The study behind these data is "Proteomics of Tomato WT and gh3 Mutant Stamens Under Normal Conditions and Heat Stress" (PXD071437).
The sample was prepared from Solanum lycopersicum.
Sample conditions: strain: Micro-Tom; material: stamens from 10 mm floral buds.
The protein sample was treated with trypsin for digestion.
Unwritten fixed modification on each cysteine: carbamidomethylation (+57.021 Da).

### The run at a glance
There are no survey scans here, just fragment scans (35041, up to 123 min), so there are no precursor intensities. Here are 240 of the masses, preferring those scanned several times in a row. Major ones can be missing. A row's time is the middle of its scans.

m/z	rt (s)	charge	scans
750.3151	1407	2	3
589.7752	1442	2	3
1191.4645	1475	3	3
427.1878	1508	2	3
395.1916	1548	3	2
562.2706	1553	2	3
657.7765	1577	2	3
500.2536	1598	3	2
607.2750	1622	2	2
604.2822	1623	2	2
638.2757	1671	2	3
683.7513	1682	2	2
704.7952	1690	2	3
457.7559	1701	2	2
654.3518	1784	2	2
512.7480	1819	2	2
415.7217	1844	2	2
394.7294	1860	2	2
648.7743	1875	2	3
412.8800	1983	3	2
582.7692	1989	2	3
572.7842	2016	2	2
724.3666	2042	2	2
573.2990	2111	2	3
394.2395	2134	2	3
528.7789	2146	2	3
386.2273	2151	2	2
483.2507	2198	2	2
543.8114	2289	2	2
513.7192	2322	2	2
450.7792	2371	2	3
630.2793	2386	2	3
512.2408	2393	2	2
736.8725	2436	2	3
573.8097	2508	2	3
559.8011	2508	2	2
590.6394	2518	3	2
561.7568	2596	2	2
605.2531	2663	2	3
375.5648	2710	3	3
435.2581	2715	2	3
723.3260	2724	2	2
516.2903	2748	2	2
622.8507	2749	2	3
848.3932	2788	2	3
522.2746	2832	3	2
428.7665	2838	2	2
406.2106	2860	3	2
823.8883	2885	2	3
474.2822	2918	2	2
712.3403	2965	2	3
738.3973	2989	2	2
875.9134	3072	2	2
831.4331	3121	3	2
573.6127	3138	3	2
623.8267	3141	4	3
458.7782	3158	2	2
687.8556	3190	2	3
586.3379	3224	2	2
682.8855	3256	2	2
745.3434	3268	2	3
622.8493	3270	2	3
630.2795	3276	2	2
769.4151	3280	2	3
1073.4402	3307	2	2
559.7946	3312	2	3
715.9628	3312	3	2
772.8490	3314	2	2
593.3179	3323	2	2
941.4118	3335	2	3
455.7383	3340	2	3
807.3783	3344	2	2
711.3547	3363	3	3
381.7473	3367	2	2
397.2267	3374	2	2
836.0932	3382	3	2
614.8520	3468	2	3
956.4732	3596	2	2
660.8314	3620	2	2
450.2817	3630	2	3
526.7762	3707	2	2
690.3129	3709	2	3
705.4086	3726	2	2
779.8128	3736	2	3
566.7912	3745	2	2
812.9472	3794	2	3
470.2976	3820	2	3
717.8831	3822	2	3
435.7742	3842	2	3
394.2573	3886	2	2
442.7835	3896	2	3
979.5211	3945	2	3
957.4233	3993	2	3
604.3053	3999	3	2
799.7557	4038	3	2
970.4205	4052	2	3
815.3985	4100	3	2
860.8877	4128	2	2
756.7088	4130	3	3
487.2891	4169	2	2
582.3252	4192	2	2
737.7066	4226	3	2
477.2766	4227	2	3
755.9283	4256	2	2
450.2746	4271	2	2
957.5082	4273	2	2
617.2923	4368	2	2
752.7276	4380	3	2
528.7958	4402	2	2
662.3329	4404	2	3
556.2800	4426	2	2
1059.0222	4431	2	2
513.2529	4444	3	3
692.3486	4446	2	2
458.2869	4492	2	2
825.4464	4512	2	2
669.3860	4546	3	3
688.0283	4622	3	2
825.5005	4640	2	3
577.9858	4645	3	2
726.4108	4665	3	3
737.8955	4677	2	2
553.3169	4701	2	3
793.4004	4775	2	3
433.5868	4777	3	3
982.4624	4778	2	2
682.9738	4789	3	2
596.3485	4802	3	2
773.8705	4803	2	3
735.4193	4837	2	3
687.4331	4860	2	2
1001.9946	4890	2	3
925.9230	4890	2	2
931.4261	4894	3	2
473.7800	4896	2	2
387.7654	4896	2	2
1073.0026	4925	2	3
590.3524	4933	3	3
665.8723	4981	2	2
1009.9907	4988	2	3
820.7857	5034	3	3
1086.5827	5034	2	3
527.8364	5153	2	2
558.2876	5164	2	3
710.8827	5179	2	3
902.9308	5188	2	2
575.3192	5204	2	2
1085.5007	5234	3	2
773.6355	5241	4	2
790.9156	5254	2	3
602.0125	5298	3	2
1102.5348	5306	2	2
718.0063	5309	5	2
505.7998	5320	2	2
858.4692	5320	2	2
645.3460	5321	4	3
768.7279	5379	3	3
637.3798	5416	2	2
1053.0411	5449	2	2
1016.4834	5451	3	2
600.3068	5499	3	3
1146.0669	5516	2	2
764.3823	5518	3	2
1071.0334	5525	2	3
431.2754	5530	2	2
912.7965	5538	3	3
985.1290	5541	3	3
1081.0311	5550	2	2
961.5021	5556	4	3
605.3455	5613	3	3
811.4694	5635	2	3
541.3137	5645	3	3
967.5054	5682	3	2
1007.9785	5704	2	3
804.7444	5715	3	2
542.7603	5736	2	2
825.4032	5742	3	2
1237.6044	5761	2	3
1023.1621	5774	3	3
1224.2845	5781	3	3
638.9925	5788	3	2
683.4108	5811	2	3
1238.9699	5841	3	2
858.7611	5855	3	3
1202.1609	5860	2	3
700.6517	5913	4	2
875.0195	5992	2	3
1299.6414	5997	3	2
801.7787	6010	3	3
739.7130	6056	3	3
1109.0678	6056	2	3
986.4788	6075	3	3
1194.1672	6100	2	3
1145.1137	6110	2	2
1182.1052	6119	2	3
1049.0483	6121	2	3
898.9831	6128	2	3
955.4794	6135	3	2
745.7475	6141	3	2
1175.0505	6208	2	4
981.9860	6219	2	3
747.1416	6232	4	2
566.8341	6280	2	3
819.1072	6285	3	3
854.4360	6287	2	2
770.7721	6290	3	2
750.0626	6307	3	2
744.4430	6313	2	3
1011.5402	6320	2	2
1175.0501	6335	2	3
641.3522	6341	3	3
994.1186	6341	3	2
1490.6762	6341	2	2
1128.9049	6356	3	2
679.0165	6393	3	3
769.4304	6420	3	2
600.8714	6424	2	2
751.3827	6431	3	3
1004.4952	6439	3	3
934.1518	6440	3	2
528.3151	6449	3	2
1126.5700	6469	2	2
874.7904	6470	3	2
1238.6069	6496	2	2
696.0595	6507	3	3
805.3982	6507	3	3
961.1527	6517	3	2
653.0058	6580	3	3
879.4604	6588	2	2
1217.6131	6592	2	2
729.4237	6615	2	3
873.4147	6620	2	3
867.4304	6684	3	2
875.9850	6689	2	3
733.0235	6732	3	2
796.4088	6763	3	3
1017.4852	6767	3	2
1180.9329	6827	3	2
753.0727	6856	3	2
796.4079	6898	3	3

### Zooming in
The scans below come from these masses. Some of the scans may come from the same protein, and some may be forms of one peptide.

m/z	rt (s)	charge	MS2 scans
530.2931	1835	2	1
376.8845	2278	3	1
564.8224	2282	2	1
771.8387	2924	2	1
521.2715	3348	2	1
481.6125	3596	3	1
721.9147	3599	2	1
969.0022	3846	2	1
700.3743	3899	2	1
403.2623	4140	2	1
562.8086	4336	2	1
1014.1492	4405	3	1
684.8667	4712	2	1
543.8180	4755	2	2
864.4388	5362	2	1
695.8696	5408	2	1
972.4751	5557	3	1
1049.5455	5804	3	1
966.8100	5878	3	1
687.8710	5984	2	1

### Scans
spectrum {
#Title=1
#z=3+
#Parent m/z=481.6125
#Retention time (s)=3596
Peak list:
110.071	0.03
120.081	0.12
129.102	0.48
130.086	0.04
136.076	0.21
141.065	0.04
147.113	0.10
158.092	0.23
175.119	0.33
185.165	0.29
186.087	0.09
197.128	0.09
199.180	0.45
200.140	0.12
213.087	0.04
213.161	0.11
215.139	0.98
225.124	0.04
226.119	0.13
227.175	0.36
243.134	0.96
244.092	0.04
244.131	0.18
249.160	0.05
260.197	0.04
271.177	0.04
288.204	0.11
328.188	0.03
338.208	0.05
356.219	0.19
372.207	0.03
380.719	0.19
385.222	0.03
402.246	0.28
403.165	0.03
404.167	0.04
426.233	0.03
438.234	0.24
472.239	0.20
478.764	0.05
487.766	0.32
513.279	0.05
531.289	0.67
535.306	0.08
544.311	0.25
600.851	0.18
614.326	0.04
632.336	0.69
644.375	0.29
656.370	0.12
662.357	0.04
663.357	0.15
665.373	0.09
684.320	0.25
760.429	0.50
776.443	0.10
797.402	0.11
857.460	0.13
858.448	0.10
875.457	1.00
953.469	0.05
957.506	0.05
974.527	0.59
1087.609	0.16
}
Fragment assignments: 175.119 y1 +R, 288.204 y2 +L, 402.246 y3 +N, 531.289 y4 +E, 632.336 y5 +T, 760.429 y6 +K, 380.719 y6^2, 875.457 y7 +D, 438.234 y7^2, 974.527 y8 +V, 487.766 y8^2, 1087.609 y9 +L, 544.311 y9^2, 600.851 y10^2 +L, 665.373 y11^2 +E, 243.134 b2 +IE, 356.219 b3 +L, 158.092 y1-17, 271.177 y2-17, 385.222 y3-17, 513.279 y4-18, 614.326 y5-18, 372.207 y6-17^2, 957.506 y8-17, 478.764 y8-18^2, 535.306 y9-18^2, 656.370 y11-18^2, 225.124 b2-18, 338.208 b3-18, 215.139 a2, 185.165 internal-LV-28, 199.180 internal-LL-28, 213.161 internal-LV, 227.175 internal-LL, 244.092 internal-EN, 244.131 internal-DK, 328.188 internal-LVD
Sequences that fit:
  IELLVDKTENLR [secure]

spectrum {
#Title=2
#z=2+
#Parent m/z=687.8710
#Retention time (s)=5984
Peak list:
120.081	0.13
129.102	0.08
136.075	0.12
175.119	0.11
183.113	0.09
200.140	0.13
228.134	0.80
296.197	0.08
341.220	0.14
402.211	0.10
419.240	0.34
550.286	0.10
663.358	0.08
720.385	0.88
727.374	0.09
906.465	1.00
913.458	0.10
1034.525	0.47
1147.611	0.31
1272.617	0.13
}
Fragment assignments: 175.119 y1 +R, 419.240 y3 +PF, 550.286 y4 +M, 663.358 y5 +L, 720.385 y6 +G, 906.465 y7 +W, 1034.525 y8 +Q, 1147.611 y9 +L, 228.134 b2 +LN, 341.220 b3 +L, 402.211 y3-17, 200.140 a2, 120.081 F immonium
Sequences that fit:
  LNLQWGLMPFR [secure]

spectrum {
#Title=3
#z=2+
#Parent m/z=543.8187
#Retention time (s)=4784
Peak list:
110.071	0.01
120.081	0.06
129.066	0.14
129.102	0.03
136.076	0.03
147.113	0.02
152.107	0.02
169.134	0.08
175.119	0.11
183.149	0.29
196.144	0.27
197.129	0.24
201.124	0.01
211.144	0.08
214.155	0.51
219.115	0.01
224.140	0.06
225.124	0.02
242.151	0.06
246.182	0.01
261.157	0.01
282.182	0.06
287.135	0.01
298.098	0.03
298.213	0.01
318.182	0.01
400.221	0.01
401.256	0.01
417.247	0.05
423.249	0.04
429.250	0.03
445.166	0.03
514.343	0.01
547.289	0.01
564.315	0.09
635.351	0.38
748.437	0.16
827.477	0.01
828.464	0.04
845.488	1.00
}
Fragment assignments: 175.119 y1 +R, 417.247 y3 +LE, 564.315 y4 +F, 635.351 y5 +A, 318.182 y5^2, 748.437 y6 +I, 845.488 y7 +P, 423.249 y7^2, 242.151 b2 +QI, 287.135 y2-17, 400.221 y3-17, 547.289 y4-17, 827.477 y7-18, 828.464 y7-17, 224.140 b2-18, 225.124 b2-17, 214.155 a2, 183.149 internal-IP-28, 211.144 internal-IP, 219.115 internal-AF, 282.182 internal-PIA, 429.250 internal-PIAF, 120.081 F immonium
Sequences that fit:
  QIPIAFLER [favoured]
  QLPIAFLER [outside chance]
The I/L forms fit the peaks equally well.

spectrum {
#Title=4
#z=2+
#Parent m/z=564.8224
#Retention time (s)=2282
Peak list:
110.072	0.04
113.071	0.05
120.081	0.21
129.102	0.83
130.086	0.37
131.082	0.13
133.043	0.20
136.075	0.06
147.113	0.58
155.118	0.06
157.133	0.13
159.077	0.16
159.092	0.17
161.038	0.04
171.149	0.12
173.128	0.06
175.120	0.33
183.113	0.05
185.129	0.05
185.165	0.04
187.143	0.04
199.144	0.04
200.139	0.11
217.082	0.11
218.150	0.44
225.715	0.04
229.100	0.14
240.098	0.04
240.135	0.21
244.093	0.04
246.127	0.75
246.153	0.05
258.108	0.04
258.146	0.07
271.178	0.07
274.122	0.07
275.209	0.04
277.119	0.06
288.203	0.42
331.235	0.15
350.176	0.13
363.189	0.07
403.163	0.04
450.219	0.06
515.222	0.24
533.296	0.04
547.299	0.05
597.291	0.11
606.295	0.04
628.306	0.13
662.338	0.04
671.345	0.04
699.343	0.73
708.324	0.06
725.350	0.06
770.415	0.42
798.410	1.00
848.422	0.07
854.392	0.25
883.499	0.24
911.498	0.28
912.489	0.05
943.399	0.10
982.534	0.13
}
Fragment assignments: 147.113 y1 +K, 218.150 y2 +A, 331.235 y3 +I, 515.222 b5, 628.306 b6 +I, 699.343 b7 +A, 350.176 b7^2, 798.410 b8 +V, 911.498 b9 +I, 982.534 b10 +A, 129.102 y1-18, 130.086 y1-17, 200.139 y2-18, 671.345 a7, 770.415 a8, 883.499 a9, 157.133 internal-IA-28, 185.129 internal-IA
Sequences that fit:
  ARDGDIAVIAK [secure]

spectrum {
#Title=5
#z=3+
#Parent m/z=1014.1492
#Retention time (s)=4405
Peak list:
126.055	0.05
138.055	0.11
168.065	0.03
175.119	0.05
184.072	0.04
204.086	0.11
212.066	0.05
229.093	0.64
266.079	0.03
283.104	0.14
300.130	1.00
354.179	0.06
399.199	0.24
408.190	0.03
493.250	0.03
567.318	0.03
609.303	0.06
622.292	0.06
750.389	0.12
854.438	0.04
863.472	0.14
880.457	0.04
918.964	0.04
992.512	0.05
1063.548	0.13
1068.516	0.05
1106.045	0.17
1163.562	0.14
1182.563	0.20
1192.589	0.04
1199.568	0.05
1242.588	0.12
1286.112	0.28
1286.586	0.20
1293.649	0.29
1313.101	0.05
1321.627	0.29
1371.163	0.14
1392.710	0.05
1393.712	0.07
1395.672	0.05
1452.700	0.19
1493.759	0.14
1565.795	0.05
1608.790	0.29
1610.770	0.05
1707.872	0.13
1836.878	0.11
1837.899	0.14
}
Fragment assignments: 175.119 y1 +R, 493.250 y4 +NGF, 622.292 y5 +E, 750.389 y6 +K, 863.472 y7 +L, 992.512 y8 +E, 1063.548 y9 +A, 1192.589 y10 +E, 1293.649 y11 +T, 1392.710 y12 +V, 1493.759 y13 +T, 1608.790 y14 +D, 1707.872 y15 +V, 854.438 y15^2, 1836.878 y16 +E, 918.964 y16^2, 1106.045 y20^2, 1163.562 y21^2 +D, 1242.588 y23^2 +SA, 1286.112 y24^2 +S, 1321.627 y25^2 +A, 1371.163 y26^2 +V, 229.093 b2 +NN, 300.130 b3 +A, 399.199 b4 +V, 1313.101 y25-17^2, 212.066 b2-17, 283.104 b3-17, 1393.712 y12 M+1
Sequences that fit:
  NNAVASSADSSSIEVDTVTEAELKENGFR [secure]

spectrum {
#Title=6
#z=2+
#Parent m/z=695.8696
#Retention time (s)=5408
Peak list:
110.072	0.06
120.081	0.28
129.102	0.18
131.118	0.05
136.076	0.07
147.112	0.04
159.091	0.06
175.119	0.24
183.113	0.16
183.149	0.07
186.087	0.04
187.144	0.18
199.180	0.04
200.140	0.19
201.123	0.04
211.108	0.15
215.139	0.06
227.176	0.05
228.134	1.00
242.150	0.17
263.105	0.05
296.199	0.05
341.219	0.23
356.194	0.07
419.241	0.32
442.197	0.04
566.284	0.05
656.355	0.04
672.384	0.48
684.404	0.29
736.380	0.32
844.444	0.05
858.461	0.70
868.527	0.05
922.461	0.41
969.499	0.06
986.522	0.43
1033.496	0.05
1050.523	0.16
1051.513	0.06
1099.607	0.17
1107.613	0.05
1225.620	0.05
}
Against scan 2, the neutral mass is about 16.00 Da heavier. Shared peaks include that scan's b2, b3, y1 and y3. Moved by the same mass: scan 2's y6 to 736.380, y7 to 922.461, y8 to 1050.523.
Fragment assignments: 175.119 y1 +R, 419.241 y3 +PF, 736.380 y6 +GLM(+15.99), 922.461 y7 +W, 1050.523 y8 +Q, 228.134 b2 +LN, 341.219 b3 +L, 672.384 y6-64, 858.461 y7-64, 986.522 y8-64, 1033.496 y8-17, 1099.607 y9-64, 211.108 b2-17, 200.140 a2, 242.150 internal-LQ, 356.194 internal-NLQ, 120.081 F immonium, 159.091 W immonium
Sequences that fit:
  LNLQWGLM(+15.99)PFR [secure]

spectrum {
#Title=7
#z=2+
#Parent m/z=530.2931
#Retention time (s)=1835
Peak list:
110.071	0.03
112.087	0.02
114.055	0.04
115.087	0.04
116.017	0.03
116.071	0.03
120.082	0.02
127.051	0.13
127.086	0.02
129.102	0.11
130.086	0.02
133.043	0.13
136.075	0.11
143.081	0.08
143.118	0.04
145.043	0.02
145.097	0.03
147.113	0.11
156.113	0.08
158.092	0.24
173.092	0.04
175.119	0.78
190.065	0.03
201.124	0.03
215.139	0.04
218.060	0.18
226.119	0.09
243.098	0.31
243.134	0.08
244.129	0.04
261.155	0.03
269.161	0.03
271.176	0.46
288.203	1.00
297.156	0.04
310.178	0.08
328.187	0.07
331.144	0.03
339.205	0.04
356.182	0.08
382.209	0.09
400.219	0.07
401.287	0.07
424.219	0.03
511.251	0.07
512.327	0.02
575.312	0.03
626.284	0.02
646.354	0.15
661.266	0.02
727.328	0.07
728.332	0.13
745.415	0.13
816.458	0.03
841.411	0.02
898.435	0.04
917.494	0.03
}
Fragment assignments: 147.113 y1 +K, 261.155 y2 +N, 575.312 y5 +NSL, 646.354 y6 +A, 745.415 y7 +V, 816.458 y8 +A, 917.494 y9 +T, 143.081 b2 +AA, 244.129 b3 +T, 129.102 y1-18, 130.086 y1-17, 400.219 y8-17^2, 226.119 b3-18, 297.156 b4-18, 115.087 a2
Sequences that fit:
  AATAVANSLNK [secure]

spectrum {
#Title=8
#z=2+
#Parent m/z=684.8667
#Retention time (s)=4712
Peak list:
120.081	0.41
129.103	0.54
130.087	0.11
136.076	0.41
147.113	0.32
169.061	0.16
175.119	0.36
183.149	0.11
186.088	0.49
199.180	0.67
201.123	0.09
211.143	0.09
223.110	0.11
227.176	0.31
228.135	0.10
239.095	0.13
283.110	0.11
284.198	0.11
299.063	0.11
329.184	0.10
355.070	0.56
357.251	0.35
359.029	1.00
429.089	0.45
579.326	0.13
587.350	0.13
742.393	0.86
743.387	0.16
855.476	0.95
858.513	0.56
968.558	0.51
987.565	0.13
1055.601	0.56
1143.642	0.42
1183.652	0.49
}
Fragment assignments: 175.119 y1 +R, 579.326 y5, 742.393 y6 +Y, 855.476 y7 +I, 968.558 y8 +L, 1055.601 y9 +S, 1183.652 y10 +Q, 186.088 b2 +GQ, 169.061 b2-17, 199.180 internal-LI-28, 201.123 internal-SL, 227.176 internal-LI, 329.184 internal-QSL, 120.081 F immonium, 136.076 Y immonium
Sequences that fit:
  GQQSLIYSFVAR [secure]

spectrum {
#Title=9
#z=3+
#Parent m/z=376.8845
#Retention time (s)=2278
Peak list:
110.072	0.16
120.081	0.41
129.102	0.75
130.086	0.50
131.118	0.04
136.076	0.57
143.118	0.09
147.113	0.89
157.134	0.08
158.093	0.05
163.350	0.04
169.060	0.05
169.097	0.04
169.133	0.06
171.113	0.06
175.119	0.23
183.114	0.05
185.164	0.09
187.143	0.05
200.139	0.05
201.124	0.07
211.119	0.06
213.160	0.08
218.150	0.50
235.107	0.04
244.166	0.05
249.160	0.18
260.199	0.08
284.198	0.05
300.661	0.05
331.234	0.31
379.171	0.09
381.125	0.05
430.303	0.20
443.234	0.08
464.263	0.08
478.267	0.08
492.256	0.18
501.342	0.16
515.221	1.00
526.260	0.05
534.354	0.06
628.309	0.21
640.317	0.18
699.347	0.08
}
Same neutral mass as scan 4, in a different charge state and at about the same time. Shared peaks include scan 4's b5, b6, b7, y1, y2 and y3.
Fragment assignments: 147.113 y1 +K, 218.150 y2 +A, 331.234 y3 +I, 430.303 y4 +V, 501.342 y5 +A, 515.221 b5, 628.309 b6 +I, 699.347 b7 +A, 129.102 y1-18, 130.086 y1-17, 200.139 y2-18, 201.124 y2-17, 211.119 b2-17, 143.118 internal-AV-28, 171.113 internal-AV, 185.164 internal-VI-28, 213.160 internal-VI, 284.198 internal-IAV
Sequences that fit:
  ARDGDIAVIAK [secure]

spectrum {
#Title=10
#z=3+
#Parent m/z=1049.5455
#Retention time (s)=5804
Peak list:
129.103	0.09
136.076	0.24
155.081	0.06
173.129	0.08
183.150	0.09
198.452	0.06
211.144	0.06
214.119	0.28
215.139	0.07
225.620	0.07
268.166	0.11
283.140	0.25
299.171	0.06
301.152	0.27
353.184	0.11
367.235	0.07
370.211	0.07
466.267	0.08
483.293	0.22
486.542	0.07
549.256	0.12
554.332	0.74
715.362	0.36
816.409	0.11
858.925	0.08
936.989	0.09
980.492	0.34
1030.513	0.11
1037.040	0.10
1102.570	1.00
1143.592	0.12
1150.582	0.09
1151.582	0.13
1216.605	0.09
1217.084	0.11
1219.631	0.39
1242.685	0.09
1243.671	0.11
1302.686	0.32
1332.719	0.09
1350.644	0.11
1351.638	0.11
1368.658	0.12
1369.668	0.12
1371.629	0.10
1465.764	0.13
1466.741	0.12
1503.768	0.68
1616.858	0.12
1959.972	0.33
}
Fragment assignments: none made
Sequences that fit: no peptide assigned

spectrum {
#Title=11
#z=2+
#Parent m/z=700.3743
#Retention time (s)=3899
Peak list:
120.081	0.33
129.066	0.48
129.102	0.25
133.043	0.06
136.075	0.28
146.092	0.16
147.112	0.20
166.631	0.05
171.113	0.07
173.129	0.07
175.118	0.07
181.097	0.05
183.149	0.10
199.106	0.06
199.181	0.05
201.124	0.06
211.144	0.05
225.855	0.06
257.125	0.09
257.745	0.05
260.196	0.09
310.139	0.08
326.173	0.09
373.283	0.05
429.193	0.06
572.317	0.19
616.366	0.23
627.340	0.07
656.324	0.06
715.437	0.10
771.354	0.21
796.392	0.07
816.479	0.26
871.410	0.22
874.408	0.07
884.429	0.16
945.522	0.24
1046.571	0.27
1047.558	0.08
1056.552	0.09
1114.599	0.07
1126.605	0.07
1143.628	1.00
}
Fragment assignments: 147.112 y1 +K, 260.196 y2 +L, 373.283 y3 +I, 616.366 y5 +QD, 715.437 y6 +V, 816.479 y7 +T, 945.522 y8 +E, 1046.571 y9 +T, 1143.628 y10 +P, 572.317 y10^2, 129.066 b2 +GA, 257.125 b3 +Q, 129.102 y1-18, 1126.605 y10-17, 627.340 y11-18^2, 171.113 internal-PT-28, 173.129 internal-TV-28, 181.097 internal-PT-18, 199.106 internal-PT, 201.124 internal-TV, 656.324 internal-PTETVQ
Sequences that fit:
  GAQPTETVQDILK [secure]

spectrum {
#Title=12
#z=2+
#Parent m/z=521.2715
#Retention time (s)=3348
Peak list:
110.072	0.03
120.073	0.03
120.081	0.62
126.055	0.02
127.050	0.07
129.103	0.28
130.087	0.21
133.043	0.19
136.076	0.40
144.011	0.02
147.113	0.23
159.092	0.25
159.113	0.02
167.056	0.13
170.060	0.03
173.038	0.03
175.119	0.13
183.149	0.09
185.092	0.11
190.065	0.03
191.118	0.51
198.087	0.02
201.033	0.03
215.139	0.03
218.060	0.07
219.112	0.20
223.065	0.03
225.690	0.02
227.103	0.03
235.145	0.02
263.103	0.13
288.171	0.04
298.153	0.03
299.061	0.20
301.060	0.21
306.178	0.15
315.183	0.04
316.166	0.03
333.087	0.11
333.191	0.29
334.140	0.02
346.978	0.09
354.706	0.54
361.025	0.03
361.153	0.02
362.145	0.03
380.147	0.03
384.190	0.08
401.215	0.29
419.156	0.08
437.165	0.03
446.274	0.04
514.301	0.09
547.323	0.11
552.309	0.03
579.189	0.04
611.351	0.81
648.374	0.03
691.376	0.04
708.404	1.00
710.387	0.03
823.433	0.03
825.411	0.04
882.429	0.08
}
Fragment assignments: 175.119 y1 +R, 401.215 y3 +PE, 514.301 y4 +L, 611.351 y5 +P, 306.178 y5^2, 708.404 y6 +P, 354.706 y6^2, 823.433 y7 +D, 219.112 b2 +AF, 334.140 b3 +D, 384.190 y3-17, 691.376 y6-17, 191.118 a2, 227.103 internal-PE, 263.103 internal-FD, 120.081 F immonium
Sequences that fit:
  AFDPPLPER [secure]

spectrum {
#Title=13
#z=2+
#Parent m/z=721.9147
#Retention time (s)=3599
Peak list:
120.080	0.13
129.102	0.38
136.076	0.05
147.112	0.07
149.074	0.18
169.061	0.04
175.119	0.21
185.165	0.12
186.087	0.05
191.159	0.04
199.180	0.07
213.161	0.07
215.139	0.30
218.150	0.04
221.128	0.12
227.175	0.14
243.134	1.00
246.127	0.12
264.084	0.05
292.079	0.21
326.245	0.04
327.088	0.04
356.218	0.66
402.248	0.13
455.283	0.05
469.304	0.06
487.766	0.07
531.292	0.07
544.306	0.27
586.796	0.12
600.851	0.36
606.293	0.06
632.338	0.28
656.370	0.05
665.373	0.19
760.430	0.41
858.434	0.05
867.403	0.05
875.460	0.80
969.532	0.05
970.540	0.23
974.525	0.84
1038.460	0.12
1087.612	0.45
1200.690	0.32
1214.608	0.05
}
Same neutral mass as scan 1, in a different charge state and at about the same time. Recurring here: that scan's y6, y7, y8, y8^2, y9, y9^2, y10^2 and y11^2.
Fragment assignments: 175.119 y1 +R, 402.248 y3 +NL, 531.292 y4 +E, 632.338 y5 +T, 760.430 y6 +K, 875.460 y7 +D, 974.525 y8 +V, 487.766 y8^2, 1087.612 y9 +L, 544.306 y9^2, 1200.690 y10 +L, 600.851 y10^2, 665.373 y11^2 +E, 243.134 b2 +IE, 356.218 b3 +L, 469.304 b4 +L, 858.434 y7-17, 656.370 y11-18^2, 215.139 a2, 185.165 internal-LV-28, 199.180 internal-LL-28, 213.161 internal-LV, 227.175 internal-LL, 326.245 internal-LLV, 455.283 internal-ELLV
Sequences that fit:
  IELLVDKTENLR [secure]

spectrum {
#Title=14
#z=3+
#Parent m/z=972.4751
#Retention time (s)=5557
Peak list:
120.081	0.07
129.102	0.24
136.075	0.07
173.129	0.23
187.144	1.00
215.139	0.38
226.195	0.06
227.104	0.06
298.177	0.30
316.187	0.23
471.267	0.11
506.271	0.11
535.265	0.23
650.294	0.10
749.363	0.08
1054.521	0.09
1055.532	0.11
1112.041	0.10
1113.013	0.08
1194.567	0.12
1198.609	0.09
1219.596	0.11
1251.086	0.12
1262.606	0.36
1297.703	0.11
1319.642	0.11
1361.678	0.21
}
Fragment assignments: 535.265 y5, 650.294 y6 +D, 749.363 y7 +V, 1262.606 y12, 1361.678 y13 +V, 1054.521 y20^2, 1112.041 y21^2 +D, 215.139 b2 +TI, 316.187 b3 +T, 471.267 y5-64, 1198.609 y12-64, 298.177 b3-18, 187.144 a2, 120.081 F immonium, 136.075 Y immonium
Sequences that fit:
  TITVNYDGFAEDVKVGDDLLVDGGM(+15.99)VR isolated at M+1 [uncertain]
  TITVN(+0.98)YDGFAEDVKVGDDLLVDGGM(+15.99)VR [uncertain]
Either deamidation, or the instrument picked a heavier isotope.

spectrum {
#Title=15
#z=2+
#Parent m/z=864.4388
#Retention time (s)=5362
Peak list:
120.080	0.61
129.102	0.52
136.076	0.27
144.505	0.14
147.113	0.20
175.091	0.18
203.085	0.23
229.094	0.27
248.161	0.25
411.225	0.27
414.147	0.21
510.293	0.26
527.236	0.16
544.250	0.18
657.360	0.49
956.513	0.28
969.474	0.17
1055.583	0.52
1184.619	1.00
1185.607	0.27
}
Fragment assignments: 147.113 y1 +K, 248.161 y2 +T, 411.225 y3 +Y, 510.293 y4 +V, 657.360 y5 +F, 956.513 y8 +DAL, 1055.583 y9 +V, 1184.619 y10 +E, 203.085 b2 +MA, 544.250 b5 +NNL, 129.102 y1-18, 414.147 b4-17, 527.236 b5-17, 175.091 a2, 229.094 internal-NN, 120.080 F immonium, 136.076 Y immonium
Sequences that fit:
  MANNLEVDALFVYTK [secure]

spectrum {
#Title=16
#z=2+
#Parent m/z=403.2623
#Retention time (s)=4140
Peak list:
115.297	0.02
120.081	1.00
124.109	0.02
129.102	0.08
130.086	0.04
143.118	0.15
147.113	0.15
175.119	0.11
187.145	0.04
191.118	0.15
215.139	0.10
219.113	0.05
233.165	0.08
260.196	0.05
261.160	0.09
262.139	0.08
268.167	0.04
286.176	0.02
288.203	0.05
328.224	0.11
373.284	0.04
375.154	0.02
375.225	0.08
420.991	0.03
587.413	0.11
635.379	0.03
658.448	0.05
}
Fragment assignments: 147.113 y1 +K, 260.196 y2 +L, 373.284 y3 +L, 587.413 y5 +TL, 658.448 y6 +A, 219.113 b2 +FA, 129.102 y1-18, 130.086 y1-17, 191.118 a2, 187.145 internal-TL-28, 215.139 internal-TL, 268.167 internal-ATL-18, 286.176 internal-ATL, 328.224 internal-TLL, 120.081 F immonium
Sequences that fit:
  FATLLLK [probable]

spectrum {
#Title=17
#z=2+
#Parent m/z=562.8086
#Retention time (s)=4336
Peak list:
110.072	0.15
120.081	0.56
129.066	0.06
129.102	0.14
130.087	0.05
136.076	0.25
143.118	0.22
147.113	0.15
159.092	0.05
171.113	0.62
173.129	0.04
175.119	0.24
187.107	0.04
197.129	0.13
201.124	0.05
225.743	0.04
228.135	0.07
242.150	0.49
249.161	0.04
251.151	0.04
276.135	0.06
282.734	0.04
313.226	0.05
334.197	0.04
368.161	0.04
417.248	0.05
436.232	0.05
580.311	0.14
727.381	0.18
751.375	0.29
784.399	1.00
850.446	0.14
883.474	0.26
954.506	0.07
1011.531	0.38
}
Fragment assignments: 175.119 y1 +R, 417.248 y3 +LE, 580.311 y4 +Y, 727.381 y5 +F, 784.399 y6 +G, 883.474 y7 +V, 954.506 y8 +A, 1011.531 y9 +G, 171.113 b2 +LG, 242.150 b3 +A, 143.118 a2, 129.066 internal-GA, 228.135 internal-GAV, 368.161 internal-GFY, 120.081 F immonium, 136.076 Y immonium
Sequences that fit:
  LGAVGFYLER [secure]

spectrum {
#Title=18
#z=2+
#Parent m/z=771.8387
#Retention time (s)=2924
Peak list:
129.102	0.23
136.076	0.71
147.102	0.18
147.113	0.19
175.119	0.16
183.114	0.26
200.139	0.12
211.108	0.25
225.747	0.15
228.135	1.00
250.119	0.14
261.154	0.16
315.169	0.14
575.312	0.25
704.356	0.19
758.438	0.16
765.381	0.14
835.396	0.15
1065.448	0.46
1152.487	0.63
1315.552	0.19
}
Fragment assignments: 147.113 y1 +K, 261.154 y2 +N, 575.312 y5 +SNL, 704.356 y6 +E, 835.396 y7 +M, 1065.448 y9 +DD, 1152.487 y10 +S, 1315.552 y11 +Y, 228.135 b2 +LN, 129.102 y1-18, 211.108 b2-17, 200.139 a2, 136.076 Y immonium
Sequences that fit:
  LNYSDDMESNLNK [secure]

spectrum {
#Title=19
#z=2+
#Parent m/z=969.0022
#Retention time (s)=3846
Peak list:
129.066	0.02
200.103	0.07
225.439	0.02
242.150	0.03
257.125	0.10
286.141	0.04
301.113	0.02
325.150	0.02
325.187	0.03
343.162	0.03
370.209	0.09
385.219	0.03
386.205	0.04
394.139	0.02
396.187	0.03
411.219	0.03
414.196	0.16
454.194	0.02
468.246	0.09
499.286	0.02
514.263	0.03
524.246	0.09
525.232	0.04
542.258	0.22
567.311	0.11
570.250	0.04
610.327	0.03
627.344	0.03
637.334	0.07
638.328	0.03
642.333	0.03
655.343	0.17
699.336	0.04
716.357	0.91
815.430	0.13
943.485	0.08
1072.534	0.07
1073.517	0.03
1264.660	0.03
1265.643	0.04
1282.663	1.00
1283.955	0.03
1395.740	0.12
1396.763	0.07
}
Fragment assignments: 716.357 y6, 815.430 y7 +V, 943.485 y8 +Q, 1072.534 y9 +E, 1282.663 y11 +PL, 1395.740 y12 +I, 286.141 b3 +GDL, 343.162 b4 +G, 414.196 b5 +A, 542.258 b6 +Q, 655.343 b7 +I, 385.219 y3-18, 386.205 y3-17, 514.263 y4-18, 699.336 y6-17, 1264.660 y11-18, 1265.643 y11-17, 325.150 b4-18, 396.187 b5-18, 524.246 b6-18, 525.232 b6-17, 637.334 b7-18, 627.344 a7, 129.066 internal-GA, 200.103 internal-AQ, 242.150 internal-QI, 257.125 internal-QQ, 325.187 internal-QVP, 370.209 internal-LGAQ, 468.246 internal-PLEQ, 567.311 internal-PLEQV, 570.250 internal-PSEQQ
Sequences that fit:
  GDLGAQIPLEQVPSEQQK [secure]

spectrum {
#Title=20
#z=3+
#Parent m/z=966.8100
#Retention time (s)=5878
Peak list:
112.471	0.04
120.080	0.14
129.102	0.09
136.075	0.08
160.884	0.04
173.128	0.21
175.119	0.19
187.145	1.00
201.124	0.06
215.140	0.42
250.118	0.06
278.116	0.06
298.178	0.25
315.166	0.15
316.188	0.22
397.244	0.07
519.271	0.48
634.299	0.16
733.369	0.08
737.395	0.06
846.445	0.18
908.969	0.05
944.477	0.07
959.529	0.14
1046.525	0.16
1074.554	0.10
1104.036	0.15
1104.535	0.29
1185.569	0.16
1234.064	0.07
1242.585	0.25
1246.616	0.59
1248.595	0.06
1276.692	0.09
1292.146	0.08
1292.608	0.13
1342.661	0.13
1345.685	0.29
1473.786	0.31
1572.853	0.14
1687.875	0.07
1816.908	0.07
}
Fragment assignments: 175.119 y1 +R, 519.271 y5, 634.299 y6 +D, 733.369 y7 +V, 846.445 y8 +L, 959.529 y9 +L, 1074.554 y10 +D, 1246.616 y12 +GD, 1345.685 y13 +V, 1473.786 y14 +K, 737.395 y14^2, 1572.853 y15 +V, 1687.875 y16 +D, 1816.908 y17 +E, 908.969 y17^2, 944.477 y18^2 +A, 1046.525 y20^2 +GF, 1104.036 y21^2 +D, 1185.569 y22^2 +Y, 1242.585 y23^2 +N, 1292.146 y24^2 +V, 1342.661 y25^2 +T, 215.140 b2 +TI, 316.188 b3 +T, 1234.064 y23-17^2, 298.178 b3-18, 397.244 b4-18, 187.145 a2, 173.128 internal-TV-28, 201.124 internal-TV, 250.118 internal-NY-28, 278.116 internal-NY, 315.166 internal-TVN, 120.080 F immonium, 136.075 Y immonium, 1104.535 y21^2 M+1
Sequences that fit:
  TITVNYDGFAEDVKVGDDLLVDGGMVR [secure]

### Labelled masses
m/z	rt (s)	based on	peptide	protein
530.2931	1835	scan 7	AATAVANSLNK	Uncharacterized protein (A0A3Q7H5D1)
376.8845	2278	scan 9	ARDGDIAVIAK	Pyruvate kinase (A0A3Q7I8G1)
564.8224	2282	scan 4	ARDGDIAVIAK	Pyruvate kinase (A0A3Q7I8G1)
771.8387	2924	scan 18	LNYSDDMESNLNK	Pyruvate kinase (A0A3Q7I8G1)
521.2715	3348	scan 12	AFDPPLPER	Pyruvate kinase (A0A3Q7I8G1)
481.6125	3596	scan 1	IELLVDKTENLR	Uncharacterized protein (A0A3Q7H5D1)
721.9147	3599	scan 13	IELLVDKTENLR	Uncharacterized protein (A0A3Q7H5D1)
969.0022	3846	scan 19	GDLGAQIPLEQVPSEQQK	Pyruvate kinase (A0A3Q7I8G1)
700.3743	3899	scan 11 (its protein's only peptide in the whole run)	GAQPTETVQDILK	rps16 (rests on one peptide)
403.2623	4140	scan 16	FATLLLK	CBM20 domain-containing protein (A0A3Q7I8W8)
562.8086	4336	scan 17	LGAVGFYLER	CBM20 domain-containing protein (A0A3Q7I8W8)
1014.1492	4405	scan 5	NNAVASSADSSSIEVDTVTEAELKENGFR	Pyruvate kinase (A0A3Q7I8G1)
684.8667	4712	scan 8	GQQSLIYSFVAR	Uncharacterized protein (A0A3Q7H5D1)
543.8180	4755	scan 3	QIPIAFLER (I or L uncertain)	a variant or close relative of Uncharacterized protein (A0A3Q7H5D1)
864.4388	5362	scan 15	MANNLEVDALFVYTK	Pyruvate kinase (A0A3Q7I8G1)
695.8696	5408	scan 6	LNLQWGLM(+15.99)PFR	Pyruvate kinase (A0A3Q7I8G1)
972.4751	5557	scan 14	TITVNYDGFAEDVKVGDDLLVDGGM(+15.99)VR isolated at M+1 (uncertain)	Pyruvate kinase (A0A3Q7I8G1)
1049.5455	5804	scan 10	not assigned	-
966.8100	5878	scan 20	TITVNYDGFAEDVKVGDDLLVDGGMVR	Pyruvate kinase (A0A3Q7I8G1)
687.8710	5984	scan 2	LNLQWGLMPFR	Pyruvate kinase (A0A3Q7I8G1)

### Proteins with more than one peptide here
- Scans 1, 3, 7, 8 and 13: 4 peptides of Uncharacterized protein (LOC101245471, A0A3Q7H5D1) or of its close relatives.
- Scans 2, 4, 5, 6, 9, 12, 14, 15, 18, 19 and 20: 8 peptides of Pyruvate kinase (LOC101261160, A0A3Q7I8G1). These scans cover residues 83-111, 209-244, 331-341, 366-383, 493-507 and 537-560 of its 593 residues.
- Scans 16 and 17: 2 peptides of CBM20 domain-containing protein (LOC101263849, A0A3Q7I8W8). These scans cover residues 694-700 and 1166-1175 of its 1202 residues.